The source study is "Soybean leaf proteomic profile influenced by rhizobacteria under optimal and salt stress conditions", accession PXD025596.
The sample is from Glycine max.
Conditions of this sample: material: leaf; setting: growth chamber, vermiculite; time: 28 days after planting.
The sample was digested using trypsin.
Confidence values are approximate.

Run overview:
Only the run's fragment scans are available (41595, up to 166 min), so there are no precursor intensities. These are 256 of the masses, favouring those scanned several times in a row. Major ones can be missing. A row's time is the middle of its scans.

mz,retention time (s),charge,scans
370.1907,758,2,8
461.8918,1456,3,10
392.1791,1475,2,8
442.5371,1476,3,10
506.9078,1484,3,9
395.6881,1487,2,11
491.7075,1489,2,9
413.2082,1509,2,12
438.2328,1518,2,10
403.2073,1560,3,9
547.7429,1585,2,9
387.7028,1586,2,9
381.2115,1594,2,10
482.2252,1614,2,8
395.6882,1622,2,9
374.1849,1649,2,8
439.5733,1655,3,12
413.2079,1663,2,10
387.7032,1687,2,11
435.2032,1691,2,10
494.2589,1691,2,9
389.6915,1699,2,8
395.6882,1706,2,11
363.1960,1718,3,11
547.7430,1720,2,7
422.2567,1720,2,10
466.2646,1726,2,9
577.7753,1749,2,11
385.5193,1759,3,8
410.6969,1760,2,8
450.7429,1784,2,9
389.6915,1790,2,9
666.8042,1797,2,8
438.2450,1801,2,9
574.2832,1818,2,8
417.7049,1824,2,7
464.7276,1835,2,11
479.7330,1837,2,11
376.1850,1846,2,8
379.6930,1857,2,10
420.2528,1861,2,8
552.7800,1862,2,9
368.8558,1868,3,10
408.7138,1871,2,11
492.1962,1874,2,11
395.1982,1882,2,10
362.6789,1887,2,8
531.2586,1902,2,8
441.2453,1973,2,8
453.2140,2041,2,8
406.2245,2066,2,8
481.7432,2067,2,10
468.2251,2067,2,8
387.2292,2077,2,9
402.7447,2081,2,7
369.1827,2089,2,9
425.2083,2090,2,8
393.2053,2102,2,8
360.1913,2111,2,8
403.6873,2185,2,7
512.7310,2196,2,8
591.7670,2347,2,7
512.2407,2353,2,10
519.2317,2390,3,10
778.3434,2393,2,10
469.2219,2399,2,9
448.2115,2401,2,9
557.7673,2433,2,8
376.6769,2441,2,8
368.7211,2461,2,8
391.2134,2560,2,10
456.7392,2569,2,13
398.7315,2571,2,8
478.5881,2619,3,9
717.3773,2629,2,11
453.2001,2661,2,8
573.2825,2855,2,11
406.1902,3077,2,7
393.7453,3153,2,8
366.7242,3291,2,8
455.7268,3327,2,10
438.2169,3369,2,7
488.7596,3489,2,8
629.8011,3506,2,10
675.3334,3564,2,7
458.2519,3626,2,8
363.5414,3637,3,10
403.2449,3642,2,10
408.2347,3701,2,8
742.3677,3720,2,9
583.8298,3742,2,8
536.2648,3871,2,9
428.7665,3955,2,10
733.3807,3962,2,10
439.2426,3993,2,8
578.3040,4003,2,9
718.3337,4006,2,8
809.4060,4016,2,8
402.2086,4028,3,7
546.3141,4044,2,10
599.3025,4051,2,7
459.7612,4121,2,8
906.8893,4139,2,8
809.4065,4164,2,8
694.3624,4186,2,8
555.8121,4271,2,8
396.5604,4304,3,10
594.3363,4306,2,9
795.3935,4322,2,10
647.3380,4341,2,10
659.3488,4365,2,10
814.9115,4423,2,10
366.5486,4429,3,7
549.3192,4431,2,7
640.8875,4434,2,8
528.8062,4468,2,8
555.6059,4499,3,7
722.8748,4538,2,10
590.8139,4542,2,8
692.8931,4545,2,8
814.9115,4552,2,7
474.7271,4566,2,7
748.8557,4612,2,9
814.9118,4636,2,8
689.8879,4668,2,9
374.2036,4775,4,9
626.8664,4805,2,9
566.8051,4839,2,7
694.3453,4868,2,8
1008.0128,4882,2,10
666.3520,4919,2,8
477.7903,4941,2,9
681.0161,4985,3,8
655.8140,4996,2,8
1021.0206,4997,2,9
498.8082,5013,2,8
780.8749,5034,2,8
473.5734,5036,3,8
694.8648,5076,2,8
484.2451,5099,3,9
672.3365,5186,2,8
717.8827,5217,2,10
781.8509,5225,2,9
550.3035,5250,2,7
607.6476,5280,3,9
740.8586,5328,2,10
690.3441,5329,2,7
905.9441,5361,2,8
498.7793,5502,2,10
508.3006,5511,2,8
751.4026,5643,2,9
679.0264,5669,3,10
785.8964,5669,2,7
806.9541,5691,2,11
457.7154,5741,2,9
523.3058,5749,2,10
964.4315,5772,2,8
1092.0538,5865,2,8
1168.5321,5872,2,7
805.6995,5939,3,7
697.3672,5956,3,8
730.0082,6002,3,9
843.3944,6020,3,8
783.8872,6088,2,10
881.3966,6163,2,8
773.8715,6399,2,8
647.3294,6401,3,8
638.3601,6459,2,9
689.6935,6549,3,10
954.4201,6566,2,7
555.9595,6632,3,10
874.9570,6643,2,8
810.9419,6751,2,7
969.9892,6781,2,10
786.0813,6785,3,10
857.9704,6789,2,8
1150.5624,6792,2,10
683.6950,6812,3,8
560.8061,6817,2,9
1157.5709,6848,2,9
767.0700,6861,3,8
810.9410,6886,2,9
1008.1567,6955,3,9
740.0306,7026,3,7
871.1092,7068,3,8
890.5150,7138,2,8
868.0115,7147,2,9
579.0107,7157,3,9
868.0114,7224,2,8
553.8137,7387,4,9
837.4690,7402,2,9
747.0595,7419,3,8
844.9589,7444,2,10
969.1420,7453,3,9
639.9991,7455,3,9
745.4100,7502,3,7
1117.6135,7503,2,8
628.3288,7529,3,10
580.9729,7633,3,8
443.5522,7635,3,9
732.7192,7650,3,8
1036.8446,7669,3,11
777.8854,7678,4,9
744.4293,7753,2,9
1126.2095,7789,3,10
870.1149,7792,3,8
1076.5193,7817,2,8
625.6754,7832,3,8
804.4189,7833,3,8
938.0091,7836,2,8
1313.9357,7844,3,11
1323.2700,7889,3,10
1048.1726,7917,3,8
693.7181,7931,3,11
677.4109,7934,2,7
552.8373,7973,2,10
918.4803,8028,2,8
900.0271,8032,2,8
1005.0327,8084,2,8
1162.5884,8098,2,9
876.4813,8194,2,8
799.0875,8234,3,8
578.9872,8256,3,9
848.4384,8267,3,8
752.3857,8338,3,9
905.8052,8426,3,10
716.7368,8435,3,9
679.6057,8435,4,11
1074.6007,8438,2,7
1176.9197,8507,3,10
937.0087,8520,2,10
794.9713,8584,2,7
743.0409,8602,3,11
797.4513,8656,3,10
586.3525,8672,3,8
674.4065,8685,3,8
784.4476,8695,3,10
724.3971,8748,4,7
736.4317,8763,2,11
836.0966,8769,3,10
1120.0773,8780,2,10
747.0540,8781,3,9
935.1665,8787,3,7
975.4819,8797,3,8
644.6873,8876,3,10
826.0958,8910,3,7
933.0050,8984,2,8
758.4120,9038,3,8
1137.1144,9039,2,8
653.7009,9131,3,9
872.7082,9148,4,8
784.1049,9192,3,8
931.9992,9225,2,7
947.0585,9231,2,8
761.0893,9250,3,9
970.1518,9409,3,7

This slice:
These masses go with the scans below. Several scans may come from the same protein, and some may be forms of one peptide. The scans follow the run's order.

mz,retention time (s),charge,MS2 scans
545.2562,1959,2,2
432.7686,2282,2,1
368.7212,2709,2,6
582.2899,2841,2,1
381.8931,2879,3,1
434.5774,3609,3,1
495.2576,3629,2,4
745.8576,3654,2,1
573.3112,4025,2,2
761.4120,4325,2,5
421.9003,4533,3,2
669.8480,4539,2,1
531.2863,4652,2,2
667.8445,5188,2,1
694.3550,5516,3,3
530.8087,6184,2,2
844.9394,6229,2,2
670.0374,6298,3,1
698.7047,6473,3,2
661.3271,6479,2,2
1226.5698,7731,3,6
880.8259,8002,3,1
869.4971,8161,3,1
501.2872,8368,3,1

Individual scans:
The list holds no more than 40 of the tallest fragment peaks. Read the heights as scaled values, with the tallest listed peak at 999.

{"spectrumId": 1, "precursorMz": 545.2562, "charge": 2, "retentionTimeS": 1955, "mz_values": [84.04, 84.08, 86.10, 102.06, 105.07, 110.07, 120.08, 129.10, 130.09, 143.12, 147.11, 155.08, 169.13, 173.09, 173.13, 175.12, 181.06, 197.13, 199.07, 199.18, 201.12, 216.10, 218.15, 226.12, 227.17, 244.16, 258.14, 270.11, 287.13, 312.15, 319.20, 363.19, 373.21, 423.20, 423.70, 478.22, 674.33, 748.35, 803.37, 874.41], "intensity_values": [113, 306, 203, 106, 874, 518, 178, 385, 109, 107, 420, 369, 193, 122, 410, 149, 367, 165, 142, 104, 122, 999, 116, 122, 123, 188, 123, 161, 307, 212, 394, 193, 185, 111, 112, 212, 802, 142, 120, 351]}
Putative peptide: SQAEPVDSEK
ID confidence: confident
Other possibilities: none close
Peak annotations:
147.11  y1
363.19  y3
478.22  y4
674.33  y6
803.37  y7
874.41  y8
216.10  b2
287.13  b3
129.10  y1-H2O
130.09  y1-NH3
258.14  y2-H2O
199.07  b2-NH3
270.11  b3-NH3
312.15  int(PVD)
84.04  immonium E-H2O
84.08  immonium K-NH3
102.06  immonium E

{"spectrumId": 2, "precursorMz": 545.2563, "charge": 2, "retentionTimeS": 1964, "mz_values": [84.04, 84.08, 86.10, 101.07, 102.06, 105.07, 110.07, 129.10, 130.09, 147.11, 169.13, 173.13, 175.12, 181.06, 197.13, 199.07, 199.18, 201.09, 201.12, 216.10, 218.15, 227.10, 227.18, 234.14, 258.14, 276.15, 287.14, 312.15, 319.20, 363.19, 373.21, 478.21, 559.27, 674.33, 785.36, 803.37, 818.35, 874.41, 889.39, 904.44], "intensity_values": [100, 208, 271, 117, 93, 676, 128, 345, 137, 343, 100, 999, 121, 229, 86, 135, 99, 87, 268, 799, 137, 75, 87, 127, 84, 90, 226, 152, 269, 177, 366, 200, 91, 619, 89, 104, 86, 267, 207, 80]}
The same precursor as scan 1 and at about the same time. Shared peaks include scan 1's b2, b3, y1, y3, y4, y6, y7 and y8.
Putative peptide: SQAEPVDSEK
ID confidence: confident
Other possibilities: none close
Peak annotations:
147.11  y1
276.15  y2
363.19  y3
478.21  y4
674.33  y6
803.37  y7
874.41  y8
216.10  b2
287.14  b3
129.10  y1-H2O
130.09  y1-NH3
258.14  y2-H2O
559.27  y5-H2O
785.36  y7-H2O
199.07  b2-NH3
312.15  int(PVD)
84.04  immonium E-H2O
84.08  immonium K-NH3
101.07  immonium Q
102.06  immonium E

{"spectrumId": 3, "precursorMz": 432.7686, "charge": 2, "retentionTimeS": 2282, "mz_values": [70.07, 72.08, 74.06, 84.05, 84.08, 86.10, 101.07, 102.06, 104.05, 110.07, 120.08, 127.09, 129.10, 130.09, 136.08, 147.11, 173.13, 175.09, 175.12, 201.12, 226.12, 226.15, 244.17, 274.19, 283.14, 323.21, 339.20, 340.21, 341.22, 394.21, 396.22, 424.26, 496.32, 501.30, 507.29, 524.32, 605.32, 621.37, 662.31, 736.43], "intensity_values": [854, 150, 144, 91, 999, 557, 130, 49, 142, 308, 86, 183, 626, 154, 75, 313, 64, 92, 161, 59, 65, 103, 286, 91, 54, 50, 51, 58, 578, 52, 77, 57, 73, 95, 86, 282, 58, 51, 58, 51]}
Putative peptide: KGPQLPPK
ID confidence: confident
Other possibilities: none close
Peak annotations:
147.11  y1
244.17  y2
341.22  y3
340.21  y6++
736.43  y7
524.32  b5
621.37  b6
129.10  y1-H2O
130.09  y1-NH3
226.15  y2-H2O
323.21  y3-H2O
394.21  b4-NH3
507.29  b5-NH3
496.32  a5
424.26  prec-NH3++
226.12  int(PQ)
283.14  int(GPQ)
339.20  int(PQL)
396.22  int(GPQL)
70.07  immonium P
84.05  immonium Q-NH3
84.08  immonium K-NH3
86.10  immonium L/I
101.07  immonium Q

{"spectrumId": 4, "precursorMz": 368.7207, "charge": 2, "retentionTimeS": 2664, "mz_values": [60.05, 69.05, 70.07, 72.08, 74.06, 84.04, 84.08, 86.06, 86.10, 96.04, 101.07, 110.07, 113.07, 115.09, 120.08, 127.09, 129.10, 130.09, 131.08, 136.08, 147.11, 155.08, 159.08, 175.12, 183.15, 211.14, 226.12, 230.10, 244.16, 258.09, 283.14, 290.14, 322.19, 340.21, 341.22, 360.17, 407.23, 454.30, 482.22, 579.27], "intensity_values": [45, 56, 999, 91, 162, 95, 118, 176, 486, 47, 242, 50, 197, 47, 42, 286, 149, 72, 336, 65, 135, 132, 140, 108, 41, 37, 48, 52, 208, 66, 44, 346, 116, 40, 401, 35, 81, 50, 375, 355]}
Against scan 3, this peptide measures about 128.10 Da lighter. Shared peaks include scan 3's y1, y2, y3 and y6++.
Putative peptide: GPQLPPK
ID confidence: confident
Other possibilities: none close
Peak annotations:
147.11  y1
244.16  y2
341.22  y3
454.30  y4
340.21  y6++
155.08  b2
283.14  b3
129.10  y1-H2O
130.09  y1-NH3
127.09  a2
183.15  int(LP-CO)
211.14  int(LP)
226.12  int(PQ)
70.07  immonium P
84.04  immonium Q-NH3
84.08  immonium K-NH3
86.10  immonium L/I
101.07  immonium Q

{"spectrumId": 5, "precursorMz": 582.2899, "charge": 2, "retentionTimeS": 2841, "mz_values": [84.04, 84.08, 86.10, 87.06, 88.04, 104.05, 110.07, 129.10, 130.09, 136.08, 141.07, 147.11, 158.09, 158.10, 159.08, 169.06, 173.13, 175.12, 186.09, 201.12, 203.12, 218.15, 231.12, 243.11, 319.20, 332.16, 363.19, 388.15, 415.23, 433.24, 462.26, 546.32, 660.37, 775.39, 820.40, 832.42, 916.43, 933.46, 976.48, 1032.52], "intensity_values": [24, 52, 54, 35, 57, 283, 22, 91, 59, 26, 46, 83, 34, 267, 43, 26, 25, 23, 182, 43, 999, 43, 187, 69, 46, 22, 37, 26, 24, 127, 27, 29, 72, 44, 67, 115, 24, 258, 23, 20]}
Putative peptide: MVTGDNINTAK
ID confidence: confident
Other possibilities: none close
Peak annotations:
147.11  y1
218.15  y2
319.20  y3
433.24  y4
546.32  y5
660.37  y6
775.39  y7
832.42  y8
933.46  y9
1032.52  y10
231.12  b2
332.16  b3
129.10  y1-H2O
130.09  y1-NH3
201.12  y2-NH3
415.23  y4-H2O
916.43  y9-NH3
203.12  a2
141.07  int(TG-H2O)
159.08  int(TG)
388.15  int(TGDN)
84.08  immonium K-NH3
86.10  immonium L/I
87.06  immonium N
88.04  immonium D
104.05  immonium M

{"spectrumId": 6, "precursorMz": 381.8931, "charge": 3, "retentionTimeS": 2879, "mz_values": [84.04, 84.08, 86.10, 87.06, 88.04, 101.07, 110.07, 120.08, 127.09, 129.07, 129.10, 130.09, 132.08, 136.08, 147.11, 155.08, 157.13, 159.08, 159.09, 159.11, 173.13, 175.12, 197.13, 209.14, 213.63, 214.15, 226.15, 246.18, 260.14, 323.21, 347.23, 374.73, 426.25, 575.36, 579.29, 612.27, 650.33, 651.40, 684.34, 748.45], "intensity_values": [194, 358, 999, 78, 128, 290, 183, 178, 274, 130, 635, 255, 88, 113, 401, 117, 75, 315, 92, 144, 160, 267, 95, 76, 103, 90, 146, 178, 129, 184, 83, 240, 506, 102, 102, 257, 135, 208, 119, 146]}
Against scan 4, the neutral mass is about 407.23 Da heavier. Recurring here: that scan's b2. Shifted by that mass: that scan's y2 to 651.40 (y6 here), y3 to 748.45 (y7 here).
Putative peptide: GPQLPPKPGPR
ID confidence: confident
Other possibilities: none close
Peak annotations:
175.12  y1
426.25  y4
213.63  y4++
651.40  y6
748.45  y7
374.73  y7++
155.08  b2
127.09  a2
323.21  int(PPK)
84.04  immonium Q-NH3
84.08  immonium K-NH3
86.10  immonium L/I
101.07  immonium Q

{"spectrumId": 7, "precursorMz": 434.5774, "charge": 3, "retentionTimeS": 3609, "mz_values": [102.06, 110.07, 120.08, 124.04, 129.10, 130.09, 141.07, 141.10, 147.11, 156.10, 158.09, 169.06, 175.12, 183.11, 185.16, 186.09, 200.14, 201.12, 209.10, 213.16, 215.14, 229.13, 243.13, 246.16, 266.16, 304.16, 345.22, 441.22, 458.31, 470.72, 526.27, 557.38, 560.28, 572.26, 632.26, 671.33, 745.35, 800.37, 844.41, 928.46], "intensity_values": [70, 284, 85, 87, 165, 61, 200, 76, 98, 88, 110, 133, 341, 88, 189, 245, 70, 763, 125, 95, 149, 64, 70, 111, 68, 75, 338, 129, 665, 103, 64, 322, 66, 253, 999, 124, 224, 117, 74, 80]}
Putative peptide: RESGSDIVIVAR
ID confidence: confident
Other possibilities: none close
Peak annotations:
175.12  y1
246.16  y2
345.22  y3
458.31  y4
557.38  y5
632.26  b6
745.35  b7
844.41  b8
158.09  y1-NH3
229.13  y2-NH3
185.16  int(IV-CO)
213.16  int(IV)
102.06  immonium E

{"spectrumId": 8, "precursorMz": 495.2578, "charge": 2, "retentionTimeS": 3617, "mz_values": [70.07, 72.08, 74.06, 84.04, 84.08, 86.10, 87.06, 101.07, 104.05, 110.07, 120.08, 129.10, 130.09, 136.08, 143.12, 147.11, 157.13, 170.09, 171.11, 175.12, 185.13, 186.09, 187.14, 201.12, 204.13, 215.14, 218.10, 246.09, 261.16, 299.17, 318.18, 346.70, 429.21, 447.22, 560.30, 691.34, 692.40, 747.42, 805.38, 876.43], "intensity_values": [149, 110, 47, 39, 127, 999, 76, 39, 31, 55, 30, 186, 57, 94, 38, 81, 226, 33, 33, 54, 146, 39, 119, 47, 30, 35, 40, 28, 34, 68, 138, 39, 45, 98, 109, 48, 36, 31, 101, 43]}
Putative peptide: LANMLEGGGK
ID confidence: confident
Other possibilities: none close
Peak annotations:
147.11  y1
204.13  y2
261.16  y3
318.18  y4
447.22  y5
560.30  y6
691.34  y7
805.38  y8
876.43  y9
185.13  b2
299.17  b3
129.10  y1-H2O
130.09  y1-NH3
429.21  y5-H2O
157.13  a2
186.09  int(AN)
218.10  int(NM-CO)
246.09  int(NM)
84.04  immonium E-H2O
84.08  immonium K-NH3
86.10  immonium L/I
87.06  immonium N
104.05  immonium M

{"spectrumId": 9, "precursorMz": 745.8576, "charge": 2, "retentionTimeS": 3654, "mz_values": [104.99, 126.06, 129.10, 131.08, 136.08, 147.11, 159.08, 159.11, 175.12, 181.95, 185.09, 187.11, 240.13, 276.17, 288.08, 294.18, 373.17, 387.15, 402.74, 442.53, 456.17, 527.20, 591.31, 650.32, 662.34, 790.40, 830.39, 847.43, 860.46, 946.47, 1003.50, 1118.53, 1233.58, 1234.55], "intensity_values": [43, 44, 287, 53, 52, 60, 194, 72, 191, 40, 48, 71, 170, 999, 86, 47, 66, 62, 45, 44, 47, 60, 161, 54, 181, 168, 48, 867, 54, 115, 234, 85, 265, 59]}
Putative peptide: ASVDDGVGQASIDTR
ID confidence: confident
Other possibilities: none close
Peak annotations:
175.12  y1
276.17  y2
591.31  y5
662.34  y6
790.40  y7
847.43  y8
1003.50  y10
1118.53  y11
1233.58  y12
159.08  b2
373.17  b4
830.39  y8-NH3
240.13  b3-H2O
527.20  b6-H2O
131.08  a2
159.11  int(SV-CO)
187.11  int(SV)
288.08  int(DDG)
387.15  int(VDDG)

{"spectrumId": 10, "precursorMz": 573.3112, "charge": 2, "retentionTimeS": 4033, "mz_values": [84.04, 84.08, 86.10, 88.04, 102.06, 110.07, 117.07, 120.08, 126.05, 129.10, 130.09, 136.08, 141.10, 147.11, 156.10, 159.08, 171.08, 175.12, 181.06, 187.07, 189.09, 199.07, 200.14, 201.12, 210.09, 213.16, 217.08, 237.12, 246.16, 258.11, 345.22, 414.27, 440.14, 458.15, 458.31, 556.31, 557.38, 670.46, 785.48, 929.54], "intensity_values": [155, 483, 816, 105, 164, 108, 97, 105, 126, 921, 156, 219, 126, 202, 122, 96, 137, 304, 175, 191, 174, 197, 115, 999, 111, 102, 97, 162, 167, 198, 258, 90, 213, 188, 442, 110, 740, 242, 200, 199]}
Compared with scan 7, the neutral mass is about 156.10 Da lighter. The peaks in common include that scan's y1, y2, y3, y4 and y5.
Putative peptide: ESGSDIVIVAR
ID confidence: confident
Other possibilities: none close
Peak annotations:
175.12  y1
246.16  y2
345.22  y3
458.31  y4
557.38  y5
670.46  y6
785.48  y7
929.54  y9
217.08  b2
199.07  b2-H2O
458.15  b5-H2O
102.06  a1
189.09  a2
213.16  int(IV)
84.04  immonium E-H2O
86.10  immonium L/I
88.04  immonium D

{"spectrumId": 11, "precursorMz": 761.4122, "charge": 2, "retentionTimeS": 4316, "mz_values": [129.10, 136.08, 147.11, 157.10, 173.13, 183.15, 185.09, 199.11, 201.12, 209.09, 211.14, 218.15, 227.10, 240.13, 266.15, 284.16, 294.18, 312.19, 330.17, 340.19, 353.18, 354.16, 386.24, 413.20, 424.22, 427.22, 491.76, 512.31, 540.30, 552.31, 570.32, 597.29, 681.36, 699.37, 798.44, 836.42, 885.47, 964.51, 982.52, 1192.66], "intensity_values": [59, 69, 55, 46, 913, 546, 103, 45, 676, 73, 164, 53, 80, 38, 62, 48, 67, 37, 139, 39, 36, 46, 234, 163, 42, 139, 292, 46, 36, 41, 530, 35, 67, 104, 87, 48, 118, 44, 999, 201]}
Putative peptide: TVEPIPSVEPSPAAK
ID confidence: confident
Other possibilities: none close
Peak annotations:
147.11  y1
218.15  y2
386.24  y4
570.32  y6
699.37  y7
798.44  y8
885.47  y9
982.52  y10
491.76  y10++
1192.66  y12
201.12  b2
330.17  b3
427.22  b4
540.30  b5
129.10  y1-H2O
552.31  y6-H2O
681.36  y7-H2O
964.51  y10-H2O
173.13  a2
512.31  a5
157.10  int(PS-CO)
183.15  int(PI-CO)
185.09  int(PS)
199.11  int(EP-CO)
209.09  int(EP-H2O)
211.14  int(PI)
227.10  int(EP)
240.13  int(PAA)
266.15  int(PSV-H2O)
284.16  int(PSV)
340.19  int(EPI)
353.18  int(PSPA)
413.20  int(PSVE)
424.22  int(PSPAA)
597.29  int(PSVEPS)

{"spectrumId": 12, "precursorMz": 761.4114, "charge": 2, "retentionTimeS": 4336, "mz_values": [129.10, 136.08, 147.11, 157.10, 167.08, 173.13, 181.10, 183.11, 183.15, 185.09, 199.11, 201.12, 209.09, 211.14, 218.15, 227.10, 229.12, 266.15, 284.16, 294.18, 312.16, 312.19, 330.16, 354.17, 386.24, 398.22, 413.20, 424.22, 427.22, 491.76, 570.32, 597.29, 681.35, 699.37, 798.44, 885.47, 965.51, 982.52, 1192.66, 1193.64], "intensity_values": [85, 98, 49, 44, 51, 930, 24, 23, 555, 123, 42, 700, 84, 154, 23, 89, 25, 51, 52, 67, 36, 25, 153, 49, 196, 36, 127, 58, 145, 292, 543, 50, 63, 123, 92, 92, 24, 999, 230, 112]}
The same precursor as scan 11 and at about the same time. The peaks in common include scan 11's y4, y6, y7, y8, y9, y10, y10++ and y12.
Putative peptide: TVEPIPSVEPSPAAK
ID confidence: confident
Other possibilities: none close
Peak annotations:
147.11  y1
218.15  y2
386.24  y4
570.32  y6
699.37  y7
798.44  y8
885.47  y9
982.52  y10
491.76  y10++
1192.66  y12
201.12  b2
330.16  b3
427.22  b4
129.10  y1-H2O
681.35  y7-H2O
183.11  b2-H2O
312.16  b3-H2O
173.13  a2
157.10  int(PS-CO)
167.08  int(PS-H2O)
183.15  int(PI-CO)
185.09  int(PS)
199.11  int(EP-CO)
209.09  int(EP-H2O)
211.14  int(PI)
227.10  int(EP)
229.12  int(VE)
266.15  int(PSV-H2O)
284.16  int(PSV)
413.20  int(PSVE)
424.22  int(PSPAA)
597.29  int(PSVEPS)

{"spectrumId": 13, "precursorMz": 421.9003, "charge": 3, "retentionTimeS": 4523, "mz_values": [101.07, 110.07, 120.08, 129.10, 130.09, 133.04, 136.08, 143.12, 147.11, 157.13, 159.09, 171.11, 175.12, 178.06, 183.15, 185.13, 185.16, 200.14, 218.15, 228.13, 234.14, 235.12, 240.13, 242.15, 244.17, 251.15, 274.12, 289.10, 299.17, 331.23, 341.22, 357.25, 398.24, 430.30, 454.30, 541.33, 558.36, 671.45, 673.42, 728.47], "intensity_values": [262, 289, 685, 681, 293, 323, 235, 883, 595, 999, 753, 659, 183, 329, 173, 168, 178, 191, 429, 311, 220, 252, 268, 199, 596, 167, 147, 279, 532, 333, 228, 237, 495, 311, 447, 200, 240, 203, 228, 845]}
Putative peptide: ALC(cam)QLSPHLPK
ID confidence: fairly confident
Other possibilities: none close
Peak annotations:
147.11  y1
244.17  y2
357.25  y3
185.13  b2
129.10  y1-H2O
130.09  y1-NH3
157.13  a2
101.07  immonium Q
110.07  immonium H
133.04  immonium C(cam)

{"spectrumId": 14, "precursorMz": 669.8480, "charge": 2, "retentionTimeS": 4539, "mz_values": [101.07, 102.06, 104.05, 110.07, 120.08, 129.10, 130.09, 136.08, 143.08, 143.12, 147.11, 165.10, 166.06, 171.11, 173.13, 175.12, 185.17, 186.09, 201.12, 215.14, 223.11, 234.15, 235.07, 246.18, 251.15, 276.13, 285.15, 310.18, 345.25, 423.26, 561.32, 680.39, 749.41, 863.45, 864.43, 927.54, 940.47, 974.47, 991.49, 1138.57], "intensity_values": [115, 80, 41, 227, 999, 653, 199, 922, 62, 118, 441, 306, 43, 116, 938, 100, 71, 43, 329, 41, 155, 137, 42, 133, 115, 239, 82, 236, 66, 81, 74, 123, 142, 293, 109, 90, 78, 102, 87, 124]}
Putative peptide: SIFQNTSSEVVK
ID confidence: confident
Other possibilities: none close
Peak annotations:
147.11  y1
246.18  y2
345.25  y3
561.32  y5
749.41  y7
863.45  y8
991.49  y9
1138.57  y10
201.12  b2
129.10  y1-H2O
130.09  y1-NH3
974.47  y9-NH3
173.13  a2
276.13  int(FQ)
101.07  immonium Q
102.06  immonium E
120.08  immonium F

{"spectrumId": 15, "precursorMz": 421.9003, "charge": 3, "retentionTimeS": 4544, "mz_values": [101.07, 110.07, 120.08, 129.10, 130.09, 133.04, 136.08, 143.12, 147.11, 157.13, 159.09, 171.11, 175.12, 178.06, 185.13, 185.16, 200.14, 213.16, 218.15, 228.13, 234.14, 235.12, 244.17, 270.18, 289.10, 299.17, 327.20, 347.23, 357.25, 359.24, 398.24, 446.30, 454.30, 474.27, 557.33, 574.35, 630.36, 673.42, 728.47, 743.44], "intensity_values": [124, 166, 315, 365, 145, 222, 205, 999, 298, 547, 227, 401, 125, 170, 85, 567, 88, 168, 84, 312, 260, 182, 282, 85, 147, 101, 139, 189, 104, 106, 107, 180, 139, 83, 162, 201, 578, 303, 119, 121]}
Same precursor as scan 13 and at about the same time. The peaks in common include scan 13's b2, y1, y2 and y3.
Putative peptide: ALC(cam)QLSPHLPK
ID confidence: fairly confident
Other possibilities: none close
Peak annotations:
147.11  y1
244.17  y2
357.25  y3
185.13  b2
129.10  y1-H2O
130.09  y1-NH3
157.13  a2
101.07  immonium Q
110.07  immonium H
133.04  immonium C(cam)

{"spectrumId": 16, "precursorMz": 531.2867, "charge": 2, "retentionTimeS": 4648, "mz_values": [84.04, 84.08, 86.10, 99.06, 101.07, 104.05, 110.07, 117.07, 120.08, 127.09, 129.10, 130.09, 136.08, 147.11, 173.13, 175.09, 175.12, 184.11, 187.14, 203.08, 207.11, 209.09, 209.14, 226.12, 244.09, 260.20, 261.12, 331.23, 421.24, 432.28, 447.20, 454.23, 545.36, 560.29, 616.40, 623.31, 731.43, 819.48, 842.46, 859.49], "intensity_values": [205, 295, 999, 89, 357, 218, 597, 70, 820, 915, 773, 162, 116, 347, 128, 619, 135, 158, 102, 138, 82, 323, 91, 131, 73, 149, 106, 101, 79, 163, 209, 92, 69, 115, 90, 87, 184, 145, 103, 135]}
Putative peptide: AMQDALTAIK
ID confidence: confident
Other possibilities: none close
Peak annotations:
147.11  y1
260.20  y2
331.23  y3
432.28  y4
545.36  y5
616.40  y6
731.43  y7
859.49  y8
203.08  b2
129.10  y1-H2O
130.09  y1-NH3
842.46  y8-NH3
421.24  y8-H2O++
175.09  a2
84.04  immonium Q-NH3
84.08  immonium K-NH3
86.10  immonium L/I
101.07  immonium Q
104.05  immonium M

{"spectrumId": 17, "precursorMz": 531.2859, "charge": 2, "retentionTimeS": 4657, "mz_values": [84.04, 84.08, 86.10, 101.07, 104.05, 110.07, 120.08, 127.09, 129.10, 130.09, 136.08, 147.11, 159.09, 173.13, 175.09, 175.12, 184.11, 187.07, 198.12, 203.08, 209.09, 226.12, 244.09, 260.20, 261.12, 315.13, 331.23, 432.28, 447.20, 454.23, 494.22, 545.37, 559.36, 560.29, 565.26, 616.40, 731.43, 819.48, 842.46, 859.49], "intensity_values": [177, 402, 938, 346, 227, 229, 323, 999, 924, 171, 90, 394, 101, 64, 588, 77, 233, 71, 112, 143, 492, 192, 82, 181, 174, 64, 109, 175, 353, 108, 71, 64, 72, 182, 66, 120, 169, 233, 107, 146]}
Same precursor as scan 16 and at about the same time. Recurring here: that scan's y1, y2, y3, y4, y5, y6, y7 and y8.
Putative peptide: AMQDALTAIK
ID confidence: confident
Other possibilities: none close
Peak annotations:
147.11  y1
260.20  y2
331.23  y3
432.28  y4
545.37  y5
616.40  y6
731.43  y7
859.49  y8
203.08  b2
129.10  y1-H2O
130.09  y1-NH3
842.46  y8-NH3
175.09  a2
315.13  int(QDA)
84.04  immonium Q-NH3
84.08  immonium K-NH3
86.10  immonium L/I
101.07  immonium Q
104.05  immonium M

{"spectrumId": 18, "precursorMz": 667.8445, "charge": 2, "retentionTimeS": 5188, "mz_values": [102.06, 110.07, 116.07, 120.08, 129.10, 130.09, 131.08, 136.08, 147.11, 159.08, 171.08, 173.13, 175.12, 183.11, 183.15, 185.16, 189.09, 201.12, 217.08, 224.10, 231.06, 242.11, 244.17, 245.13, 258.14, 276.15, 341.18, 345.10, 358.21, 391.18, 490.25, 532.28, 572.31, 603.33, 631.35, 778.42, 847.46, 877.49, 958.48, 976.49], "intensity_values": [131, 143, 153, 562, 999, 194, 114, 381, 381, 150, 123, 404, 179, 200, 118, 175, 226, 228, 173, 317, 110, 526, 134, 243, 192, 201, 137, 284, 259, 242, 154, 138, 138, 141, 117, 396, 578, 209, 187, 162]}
Putative peptide: ASTVEPFLVDEK
ID confidence: confident
Other possibilities: none close
Peak annotations:
147.11  y1
276.15  y2
391.18  y3
490.25  y4
603.33  y5
847.46  y7
976.49  y8
159.08  b2
129.10  y1-H2O
130.09  y1-NH3
258.14  y2-H2O
958.48  y8-H2O
242.11  b3-H2O
341.18  b4-H2O
131.08  a2
358.21  int(PFL)
572.31  int(PFLVD)
102.06  immonium E
120.08  immonium F

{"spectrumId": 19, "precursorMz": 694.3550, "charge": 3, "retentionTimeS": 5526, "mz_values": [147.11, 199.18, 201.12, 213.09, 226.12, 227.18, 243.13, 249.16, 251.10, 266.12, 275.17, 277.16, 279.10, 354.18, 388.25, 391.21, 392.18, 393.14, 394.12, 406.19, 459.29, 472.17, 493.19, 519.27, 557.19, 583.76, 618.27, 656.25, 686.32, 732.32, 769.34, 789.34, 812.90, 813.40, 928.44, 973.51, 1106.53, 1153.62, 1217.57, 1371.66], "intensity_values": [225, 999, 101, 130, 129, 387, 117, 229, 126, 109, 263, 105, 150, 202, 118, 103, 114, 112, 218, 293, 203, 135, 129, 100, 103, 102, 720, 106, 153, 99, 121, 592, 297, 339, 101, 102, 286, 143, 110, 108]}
Putative peptide: LLETPGVHQGPAC(cam)FDALGAK
ID confidence: fairly confident
Other possibilities: none close
Peak annotations:
147.11  y1
275.17  y3
388.25  y4
459.29  y5
1106.53  y11
686.32  y13++
812.90  y16++
227.18  b2
201.12  y2-NH3
1217.57  y12-NH3
199.18  a2
226.12  int(GPA)
354.18  int(QGPA)
391.21  int(PGVH)
519.27  int(PGVHQ)
813.40  y16++ M+1

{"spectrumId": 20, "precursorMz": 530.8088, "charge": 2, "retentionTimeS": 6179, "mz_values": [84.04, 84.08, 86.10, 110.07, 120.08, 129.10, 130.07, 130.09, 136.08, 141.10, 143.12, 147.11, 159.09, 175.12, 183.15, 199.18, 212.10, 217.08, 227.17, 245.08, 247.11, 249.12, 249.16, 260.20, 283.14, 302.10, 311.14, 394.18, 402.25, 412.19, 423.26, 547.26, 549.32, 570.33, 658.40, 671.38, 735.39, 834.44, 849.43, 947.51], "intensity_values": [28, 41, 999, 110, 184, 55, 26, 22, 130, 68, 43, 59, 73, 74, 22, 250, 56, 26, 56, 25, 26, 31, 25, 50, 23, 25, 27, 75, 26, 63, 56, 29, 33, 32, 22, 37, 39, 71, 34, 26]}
Putative peptide: ILYTFYLK
ID confidence: confident
Other possibilities: none close
Peak annotations:
147.11  y1
260.20  y2
423.26  y3
570.33  y4
671.38  y5
834.44  y6
947.51  y7
227.17  b2
129.10  y1-H2O
130.09  y1-NH3
199.18  a2
249.12  int(TF)
283.14  int(FY-CO)
311.14  int(FY)
394.18  int(YTF-H2O)
412.19  int(YTF)
84.08  immonium K-NH3
86.10  immonium L/I
120.08  immonium F
136.08  immonium Y

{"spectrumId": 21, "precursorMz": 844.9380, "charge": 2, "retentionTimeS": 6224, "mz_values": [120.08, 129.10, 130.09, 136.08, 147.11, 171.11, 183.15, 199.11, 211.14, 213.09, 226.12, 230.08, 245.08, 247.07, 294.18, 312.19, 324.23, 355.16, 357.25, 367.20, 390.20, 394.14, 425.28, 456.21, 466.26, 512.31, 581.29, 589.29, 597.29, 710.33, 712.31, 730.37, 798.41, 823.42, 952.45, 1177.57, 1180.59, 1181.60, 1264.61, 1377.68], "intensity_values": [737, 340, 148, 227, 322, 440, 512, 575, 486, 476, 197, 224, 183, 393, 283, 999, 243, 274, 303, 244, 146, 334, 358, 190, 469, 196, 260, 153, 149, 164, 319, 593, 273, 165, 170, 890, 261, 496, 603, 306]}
Putative peptide: TPILSPQELEDVGYK
ID confidence: confident
Other possibilities: none close
Peak annotations:
147.11  y1
367.20  y3
466.26  y4
581.29  y5
710.33  y6
823.42  y7
952.45  y8
1177.57  y10
589.29  y10++
1264.61  y11
1377.68  y12
199.11  b2
312.19  b3
425.28  b4
512.31  b5
129.10  y1-H2O
130.09  y1-NH3
294.18  b3-H2O
171.11  a2
183.15  int(PI-CO)
211.14  int(PI)
226.12  int(PQ)
245.08  int(ED)
324.23  int(PIL)
355.16  int(PQE)
597.29  int(PQELE)
712.31  int(PQELED)
136.08  immonium Y

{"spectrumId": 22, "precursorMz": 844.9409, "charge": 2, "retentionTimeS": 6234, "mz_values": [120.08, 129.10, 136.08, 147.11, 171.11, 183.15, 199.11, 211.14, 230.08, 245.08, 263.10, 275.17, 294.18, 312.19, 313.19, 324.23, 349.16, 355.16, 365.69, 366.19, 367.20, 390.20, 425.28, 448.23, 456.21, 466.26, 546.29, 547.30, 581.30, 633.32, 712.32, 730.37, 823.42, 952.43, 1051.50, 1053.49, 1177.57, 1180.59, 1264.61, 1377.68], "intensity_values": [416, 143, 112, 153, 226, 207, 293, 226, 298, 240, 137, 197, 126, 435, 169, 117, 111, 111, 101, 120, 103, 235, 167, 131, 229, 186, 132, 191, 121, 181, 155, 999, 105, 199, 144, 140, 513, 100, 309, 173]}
Same precursor as scan 21 and at about the same time. Recurring here: scan 21's y1, y3, y4, y5, y7, y10, y11 and y12.
Putative peptide: TPILSPQELEDVGYK
ID confidence: confident
Other possibilities: none close
Peak annotations:
147.11  y1
367.20  y3
466.26  y4
581.30  y5
823.42  y7
1177.57  y10
1264.61  y11
1377.68  y12
199.11  b2
312.19  b3
425.28  b4
129.10  y1-H2O
294.18  b3-H2O
171.11  a2
324.23  int(PIL)
355.16  int(PQE)
712.32  int(PQELED)
136.08  immonium Y

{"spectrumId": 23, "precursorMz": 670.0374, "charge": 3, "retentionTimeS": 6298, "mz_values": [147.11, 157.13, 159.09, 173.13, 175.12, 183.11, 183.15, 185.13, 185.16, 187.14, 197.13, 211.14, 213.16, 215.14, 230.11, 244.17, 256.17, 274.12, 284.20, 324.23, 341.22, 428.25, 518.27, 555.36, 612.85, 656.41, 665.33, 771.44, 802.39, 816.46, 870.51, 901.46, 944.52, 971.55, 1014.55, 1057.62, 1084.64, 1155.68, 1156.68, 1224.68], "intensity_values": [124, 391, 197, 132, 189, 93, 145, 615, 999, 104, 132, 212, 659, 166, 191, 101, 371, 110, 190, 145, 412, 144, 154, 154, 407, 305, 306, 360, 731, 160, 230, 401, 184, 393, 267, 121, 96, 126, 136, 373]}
Putative peptide: LVITQNDPLLVHFQNTR
ID confidence: confident
Other possibilities: none close
Peak annotations:
175.12  y1
518.27  y4
665.33  y5
802.39  y6
901.46  y7
1014.55  y8
1224.68  y10
612.85  y10++
213.16  b2
185.16  a2
183.15  int(PL-CO)
187.14  int(IT-CO)
197.13  int(IT-H2O)
211.14  int(PL)
215.14  int(IT)
230.11  int(TQ)
324.23  int(PLL)
Looks chimeric with: AIALTVDTPILGR (2+), giving b2 185.13, b3 256.17, y5 555.36, y6 656.41, y7 771.44, y8 870.51, y9 971.55, y10 1084.64, y11 1155.68

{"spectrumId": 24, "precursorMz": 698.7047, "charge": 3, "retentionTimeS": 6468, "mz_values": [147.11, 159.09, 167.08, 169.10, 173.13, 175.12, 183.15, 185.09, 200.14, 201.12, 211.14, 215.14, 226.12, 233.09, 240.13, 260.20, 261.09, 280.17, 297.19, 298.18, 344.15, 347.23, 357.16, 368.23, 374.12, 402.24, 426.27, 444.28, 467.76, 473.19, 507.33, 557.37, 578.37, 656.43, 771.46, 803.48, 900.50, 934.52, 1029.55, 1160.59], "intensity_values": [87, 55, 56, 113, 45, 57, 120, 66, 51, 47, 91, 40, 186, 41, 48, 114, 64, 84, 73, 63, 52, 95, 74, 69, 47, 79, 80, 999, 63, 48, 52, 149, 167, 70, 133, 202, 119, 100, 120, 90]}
Putative peptide: APAKPLPQMMEEDVIPSLK
ID confidence: confident
Other possibilities: none close
Peak annotations:
147.11  y1
260.20  y2
347.23  y3
444.28  y4
557.37  y5
656.43  y6
771.46  y7
900.50  y8
1029.55  y9
1160.59  y10
169.10  b2
240.13  b3
368.23  b4
578.37  b6
803.48  b8
402.24  b8++
934.52  b9
467.76  b9++
426.27  y4-H2O
167.08  int(PS-H2O)
173.13  int(SL-CO)
183.15  int(PL-CO)
185.09  int(PS)
200.14  int(AK)
201.12  int(SL)
211.14  int(PL)
226.12  int(PQ)
233.09  int(ME-CO)
261.09  int(ME)
280.17  int(IPS-H2O)
297.19  int(PAK)
298.18  int(IPS)
344.15  int(EDV)
357.16  int(PQM)
374.12  int(EED)
473.19  int(EEDV)
507.33  int(PAKPL)

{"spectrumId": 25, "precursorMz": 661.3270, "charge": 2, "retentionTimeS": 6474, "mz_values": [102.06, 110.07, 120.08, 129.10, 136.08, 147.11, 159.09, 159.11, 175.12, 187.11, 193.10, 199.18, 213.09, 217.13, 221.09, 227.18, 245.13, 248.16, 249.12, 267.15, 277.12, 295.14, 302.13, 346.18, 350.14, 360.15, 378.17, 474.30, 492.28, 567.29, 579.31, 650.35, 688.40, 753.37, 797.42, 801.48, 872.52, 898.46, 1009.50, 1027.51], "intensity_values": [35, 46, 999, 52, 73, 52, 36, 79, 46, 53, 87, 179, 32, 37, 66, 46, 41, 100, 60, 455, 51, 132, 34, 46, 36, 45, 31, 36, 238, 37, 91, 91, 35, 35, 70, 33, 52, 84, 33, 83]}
Putative peptide: FFETFASPFTK
ID confidence: confident
Other possibilities: none close
Peak annotations:
147.11  y1
248.16  y2
492.28  y4
579.31  y5
650.35  y6
797.42  y7
898.46  y8
1027.51  y9
295.14  b2
129.10  y1-H2O
1009.50  y9-H2O
267.15  a2
217.13  int(PF-CO)
245.13  int(PF)
249.12  int(TF)
277.12  int(FE)
346.18  int(PFT)
360.15  int(FET-H2O)
378.17  int(FET)
102.06  immonium E
120.08  immonium F
Looks chimeric with: GYEVAIVDSLVR (2+), giving y1 175.12, b2 221.09, b3 350.14, y4 474.30, y6 688.40, y7 801.48, y8 872.52

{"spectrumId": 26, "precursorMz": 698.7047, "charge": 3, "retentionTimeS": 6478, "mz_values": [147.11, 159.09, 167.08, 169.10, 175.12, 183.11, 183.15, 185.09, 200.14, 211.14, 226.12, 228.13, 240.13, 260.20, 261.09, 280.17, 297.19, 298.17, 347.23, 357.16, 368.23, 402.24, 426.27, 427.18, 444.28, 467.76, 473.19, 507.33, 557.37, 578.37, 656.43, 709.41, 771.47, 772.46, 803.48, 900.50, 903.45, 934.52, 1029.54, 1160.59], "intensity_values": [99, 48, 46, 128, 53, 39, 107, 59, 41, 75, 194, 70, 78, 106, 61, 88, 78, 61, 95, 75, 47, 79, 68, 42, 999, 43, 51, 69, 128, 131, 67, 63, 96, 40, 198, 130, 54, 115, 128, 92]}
The same precursor as scan 24 and at about the same time. The peaks in common include that scan's y3, y4, y5, y6, y7, y8, y9 and y10.
Putative peptide: APAKPLPQMMEEDVIPSLK
ID confidence: confident
Other possibilities: none close
Peak annotations:
147.11  y1
260.20  y2
347.23  y3
444.28  y4
557.37  y5
656.43  y6
771.47  y7
900.50  y8
1029.54  y9
1160.59  y10
169.10  b2
240.13  b3
368.23  b4
578.37  b6
803.48  b8
402.24  b8++
934.52  b9
467.76  b9++
426.27  y4-H2O
167.08  int(PS-H2O)
183.15  int(PL-CO)
185.09  int(PS)
200.14  int(AK)
211.14  int(PL)
226.12  int(PQ)
261.09  int(ME)
297.19  int(PAK)
357.16  int(PQM)
473.19  int(EEDV)
507.33  int(PAKPL)

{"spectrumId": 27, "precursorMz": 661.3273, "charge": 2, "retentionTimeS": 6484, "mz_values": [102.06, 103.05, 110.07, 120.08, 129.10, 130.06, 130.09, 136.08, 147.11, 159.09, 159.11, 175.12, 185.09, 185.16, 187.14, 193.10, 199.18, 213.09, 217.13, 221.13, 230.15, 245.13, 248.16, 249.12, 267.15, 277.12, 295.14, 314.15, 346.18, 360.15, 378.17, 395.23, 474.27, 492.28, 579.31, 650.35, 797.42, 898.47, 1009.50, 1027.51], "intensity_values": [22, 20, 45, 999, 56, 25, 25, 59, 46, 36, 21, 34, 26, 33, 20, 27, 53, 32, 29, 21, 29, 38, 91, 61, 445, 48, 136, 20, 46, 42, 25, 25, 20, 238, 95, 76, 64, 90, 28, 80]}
The same precursor as scan 25 and at about the same time. Recurring here: scan 25's y1, y2, y4, y5, y6, y7, y8 and y9.
Putative peptide: FFETFASPFTK
ID confidence: confident
Other possibilities: none close
Peak annotations:
147.11  y1
248.16  y2
395.23  y3
492.28  y4
579.31  y5
650.35  y6
797.42  y7
898.47  y8
1027.51  y9
295.14  b2
129.10  y1-H2O
130.09  y1-NH3
230.15  y2-H2O
474.27  y4-H2O
1009.50  y9-H2O
267.15  a2
185.09  int(SP)
217.13  int(PF-CO)
221.13  int(TF-CO)
245.13  int(PF)
249.12  int(TF)
277.12  int(FE)
346.18  int(PFT)
360.15  int(FET-H2O)
378.17  int(FET)
102.06  immonium E
120.08  immonium F

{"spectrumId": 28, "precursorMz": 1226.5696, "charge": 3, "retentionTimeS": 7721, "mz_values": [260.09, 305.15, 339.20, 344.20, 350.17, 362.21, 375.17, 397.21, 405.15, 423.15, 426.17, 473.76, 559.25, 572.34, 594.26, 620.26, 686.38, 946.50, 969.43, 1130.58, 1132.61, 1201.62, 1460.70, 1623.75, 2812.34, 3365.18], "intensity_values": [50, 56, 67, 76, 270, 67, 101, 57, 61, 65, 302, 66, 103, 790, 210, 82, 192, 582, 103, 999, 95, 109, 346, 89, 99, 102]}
Putative peptide: SVYFDLEDLGNTTGQWDLYGSDAPSPYNPLQSK
ID confidence: fairly confident
Other possibilities: none close
Peak annotations:
362.21  y3
572.34  y5
686.38  y6
946.50  y8
473.76  y8++
1130.58  y10
1201.62  y11
1460.70  y14
1623.75  y15
350.17  b3
969.43  b8
344.20  y3-H2O
594.26  b5-H2O
260.09  int(GSD)
339.20  int(PLQ)
375.17  int(PYN)
423.15  int(YGSD)
426.17  int(YFD)
559.25  int(PSPYN)

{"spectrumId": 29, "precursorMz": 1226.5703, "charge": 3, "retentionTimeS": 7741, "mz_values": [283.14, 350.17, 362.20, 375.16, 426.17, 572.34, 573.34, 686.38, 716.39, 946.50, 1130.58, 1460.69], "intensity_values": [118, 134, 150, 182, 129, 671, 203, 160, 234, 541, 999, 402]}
The same precursor as scan 28 and at about the same time. Recurring here: scan 28's b3, y3, y5, y6, y8, y10 and y14.
Putative peptide: SVYFDLEDLGNTTGQWDLYGSDAPSPYNPLQSK
ID confidence: tentative
Other possibilities: none close
Peak annotations:
362.20  y3
572.34  y5
686.38  y6
946.50  y8
1130.58  y10
1460.69  y14
350.17  b3
375.16  int(PYN)
426.17  int(YFD)

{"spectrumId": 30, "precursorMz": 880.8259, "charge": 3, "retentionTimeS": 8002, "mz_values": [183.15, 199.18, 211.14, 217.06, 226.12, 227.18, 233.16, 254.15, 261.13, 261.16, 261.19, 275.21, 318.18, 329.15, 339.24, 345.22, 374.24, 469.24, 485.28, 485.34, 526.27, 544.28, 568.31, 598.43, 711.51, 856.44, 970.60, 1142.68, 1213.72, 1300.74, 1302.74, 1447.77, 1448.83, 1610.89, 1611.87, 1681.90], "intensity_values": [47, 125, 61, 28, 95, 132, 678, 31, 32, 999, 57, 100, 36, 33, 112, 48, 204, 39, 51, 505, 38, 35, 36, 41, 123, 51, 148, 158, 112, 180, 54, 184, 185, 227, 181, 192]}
Putative peptide: FLILGGGSTLAYFSATASGDILPIKK
ID confidence: fairly confident
Other possibilities: none close
Peak annotations:
275.21  y2
485.34  y4
598.43  y5
711.51  y6
970.60  y9
1142.68  y11
1213.72  y12
1300.74  y13
1610.89  y15
1681.90  y16
261.16  b2
374.24  b3
233.16  a2
183.15  int(LP-CO)
199.18  int(LI-CO)
211.14  int(LP)
227.18  int(LI)
339.24  int(PIK)

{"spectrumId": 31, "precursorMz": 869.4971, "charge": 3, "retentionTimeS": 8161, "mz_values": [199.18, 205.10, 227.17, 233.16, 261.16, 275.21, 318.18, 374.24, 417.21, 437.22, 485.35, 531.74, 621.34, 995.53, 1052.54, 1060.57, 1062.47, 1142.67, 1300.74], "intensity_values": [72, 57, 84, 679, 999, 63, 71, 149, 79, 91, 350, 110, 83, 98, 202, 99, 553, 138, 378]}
Putative peptide: FLILGGGSTLAYLSATASGDILPIKK
ID confidence: fairly confident
Other possibilities: none close
Peak annotations:
275.21  y2
485.35  y4
1142.67  y11
1300.74  y13
1060.57  y22++
261.16  b2
374.24  b3
233.16  a2
199.18  int(LI-CO)
227.17  int(LI)

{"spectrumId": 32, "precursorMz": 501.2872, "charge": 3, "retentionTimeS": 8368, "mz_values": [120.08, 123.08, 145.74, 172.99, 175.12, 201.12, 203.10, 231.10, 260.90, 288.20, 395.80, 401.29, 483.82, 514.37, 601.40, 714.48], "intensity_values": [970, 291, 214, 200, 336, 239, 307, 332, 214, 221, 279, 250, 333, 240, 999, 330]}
Putative peptide: TEISEEVLSILLR
ID confidence: confident
Other possibilities: none close
Peak annotations:
175.12  y1
288.20  y2
401.29  y3
514.37  y4
601.40  y5
714.48  y6
231.10  b2
203.10  a2
201.12  int(IS)

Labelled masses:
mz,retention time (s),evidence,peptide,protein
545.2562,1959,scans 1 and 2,SQAEPVDSEK,AOC6
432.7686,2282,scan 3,KGPQLPPK,Photosystem I reaction center subunit VI (A0A0R0GYG1)
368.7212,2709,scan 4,GPQLPPK,Photosystem I reaction center subunit VI (A0A0R0GYG1)
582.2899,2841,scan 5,MVTGDNINTAK,Calcium-transporting ATPase (I1JGA0)
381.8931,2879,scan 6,GPQLPPKPGPR,Photosystem I reaction center subunit VI (A0A0R0GYG1)
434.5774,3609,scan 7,RESGSDIVIVAR,Uncharacterized protein (K7MVK8)
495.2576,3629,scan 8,LANMLEGGGK,Uncharacterized protein (K7MVK8)
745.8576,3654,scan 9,ASVDDGVGQASIDTR,Calcium-transporting ATPase (I1JGA0)
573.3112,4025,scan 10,ESGSDIVIVAR,Uncharacterized protein (K7MVK8)
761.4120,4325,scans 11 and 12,TVEPIPSVEPSPAAK,AOC6
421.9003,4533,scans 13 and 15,ALC(cam)QLSPHLPK,Uncharacterized protein (K7MVK8)
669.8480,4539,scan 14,SIFQNTSSEVVK,Calcium-transporting ATPase (I1JGA0)
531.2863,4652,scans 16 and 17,AMQDALTAIK,Uncharacterized protein (K7MVK8)
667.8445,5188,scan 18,ASTVEPFLVDEK,DUF2996 domain-containing protein (I1MKM9)
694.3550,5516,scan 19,LLETPGVHQGPAC(cam)FDALGAK,Uncharacterized protein (K7MVK8)
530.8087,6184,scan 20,ILYTFYLK,AOC6
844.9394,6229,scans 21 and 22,TPILSPQELEDVGYK,Uncharacterized protein (K7MVK8)
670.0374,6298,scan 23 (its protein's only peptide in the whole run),LVITQNDPLLVHFQNTR,Kunitz trypsin inhibitor (C6SVL0) (rests on one peptide)
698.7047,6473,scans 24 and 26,APAKPLPQMMEEDVIPSLK,DUF2996 domain-containing protein (I1MKM9)
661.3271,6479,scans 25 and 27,FFETFASPFTK,a variant or close relative of Photosystem I reaction center subunit VI (A0A0R0GYG1)
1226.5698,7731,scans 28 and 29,SVYFDLEDLGNTTGQWDLYGSDAPSPYNPLQSK,Photosystem I reaction center subunit VI (A0A0R0GYG1)
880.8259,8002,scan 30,FLILGGGSTLAYFSATASGDILPIKK,a variant or close relative of Photosystem I reaction center subunit VI (A0A0R0GYG1)
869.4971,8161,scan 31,FLILGGGSTLAYLSATASGDILPIKK,Photosystem I reaction center subunit VI (A0A0R0GYG1)
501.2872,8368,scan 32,TEISEEVLSILLR,Calcium-transporting ATPase (I1JGA0)

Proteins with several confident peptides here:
- Scans 1, 2, 11, 12 and 20: 3 peptides of allene-oxide cyclase (AOC6, F6KBT6). These scans cover residues 74-83, 208-215 and 228-242 of its 255 residues.
- Scans 3, 4, 6, 25, 27, 28, 30 and 31: 7 peptides of Photosystem I reaction center subunit VI (GLYMA_13G357300, A0A0R0GYG1) or of its close relatives. Scan 29 may belong here too.
- Scans 5, 9, 14 and 32: 4 peptides of Calcium-transporting ATPase (LOC100791934, I1JGA0). These scans cover residues 129-143, 488-512 and 677-687 of its 1035 residues.
- Scans 7, 8, 10, 13, 15, 16, 17, 19, 21 and 22: 7 peptides of Uncharacterized protein (LOC100818553, K7MVK8). These scans cover residues 10-29, 145-156, 196-231 and 246-255 of its 295 residues.
- Scans 18, 24 and 26: 2 peptides of DUF2996 domain-containing protein (LOC100799633, I1MKM9). These scans cover residues 100-118 and 176-187 of its 213 residues.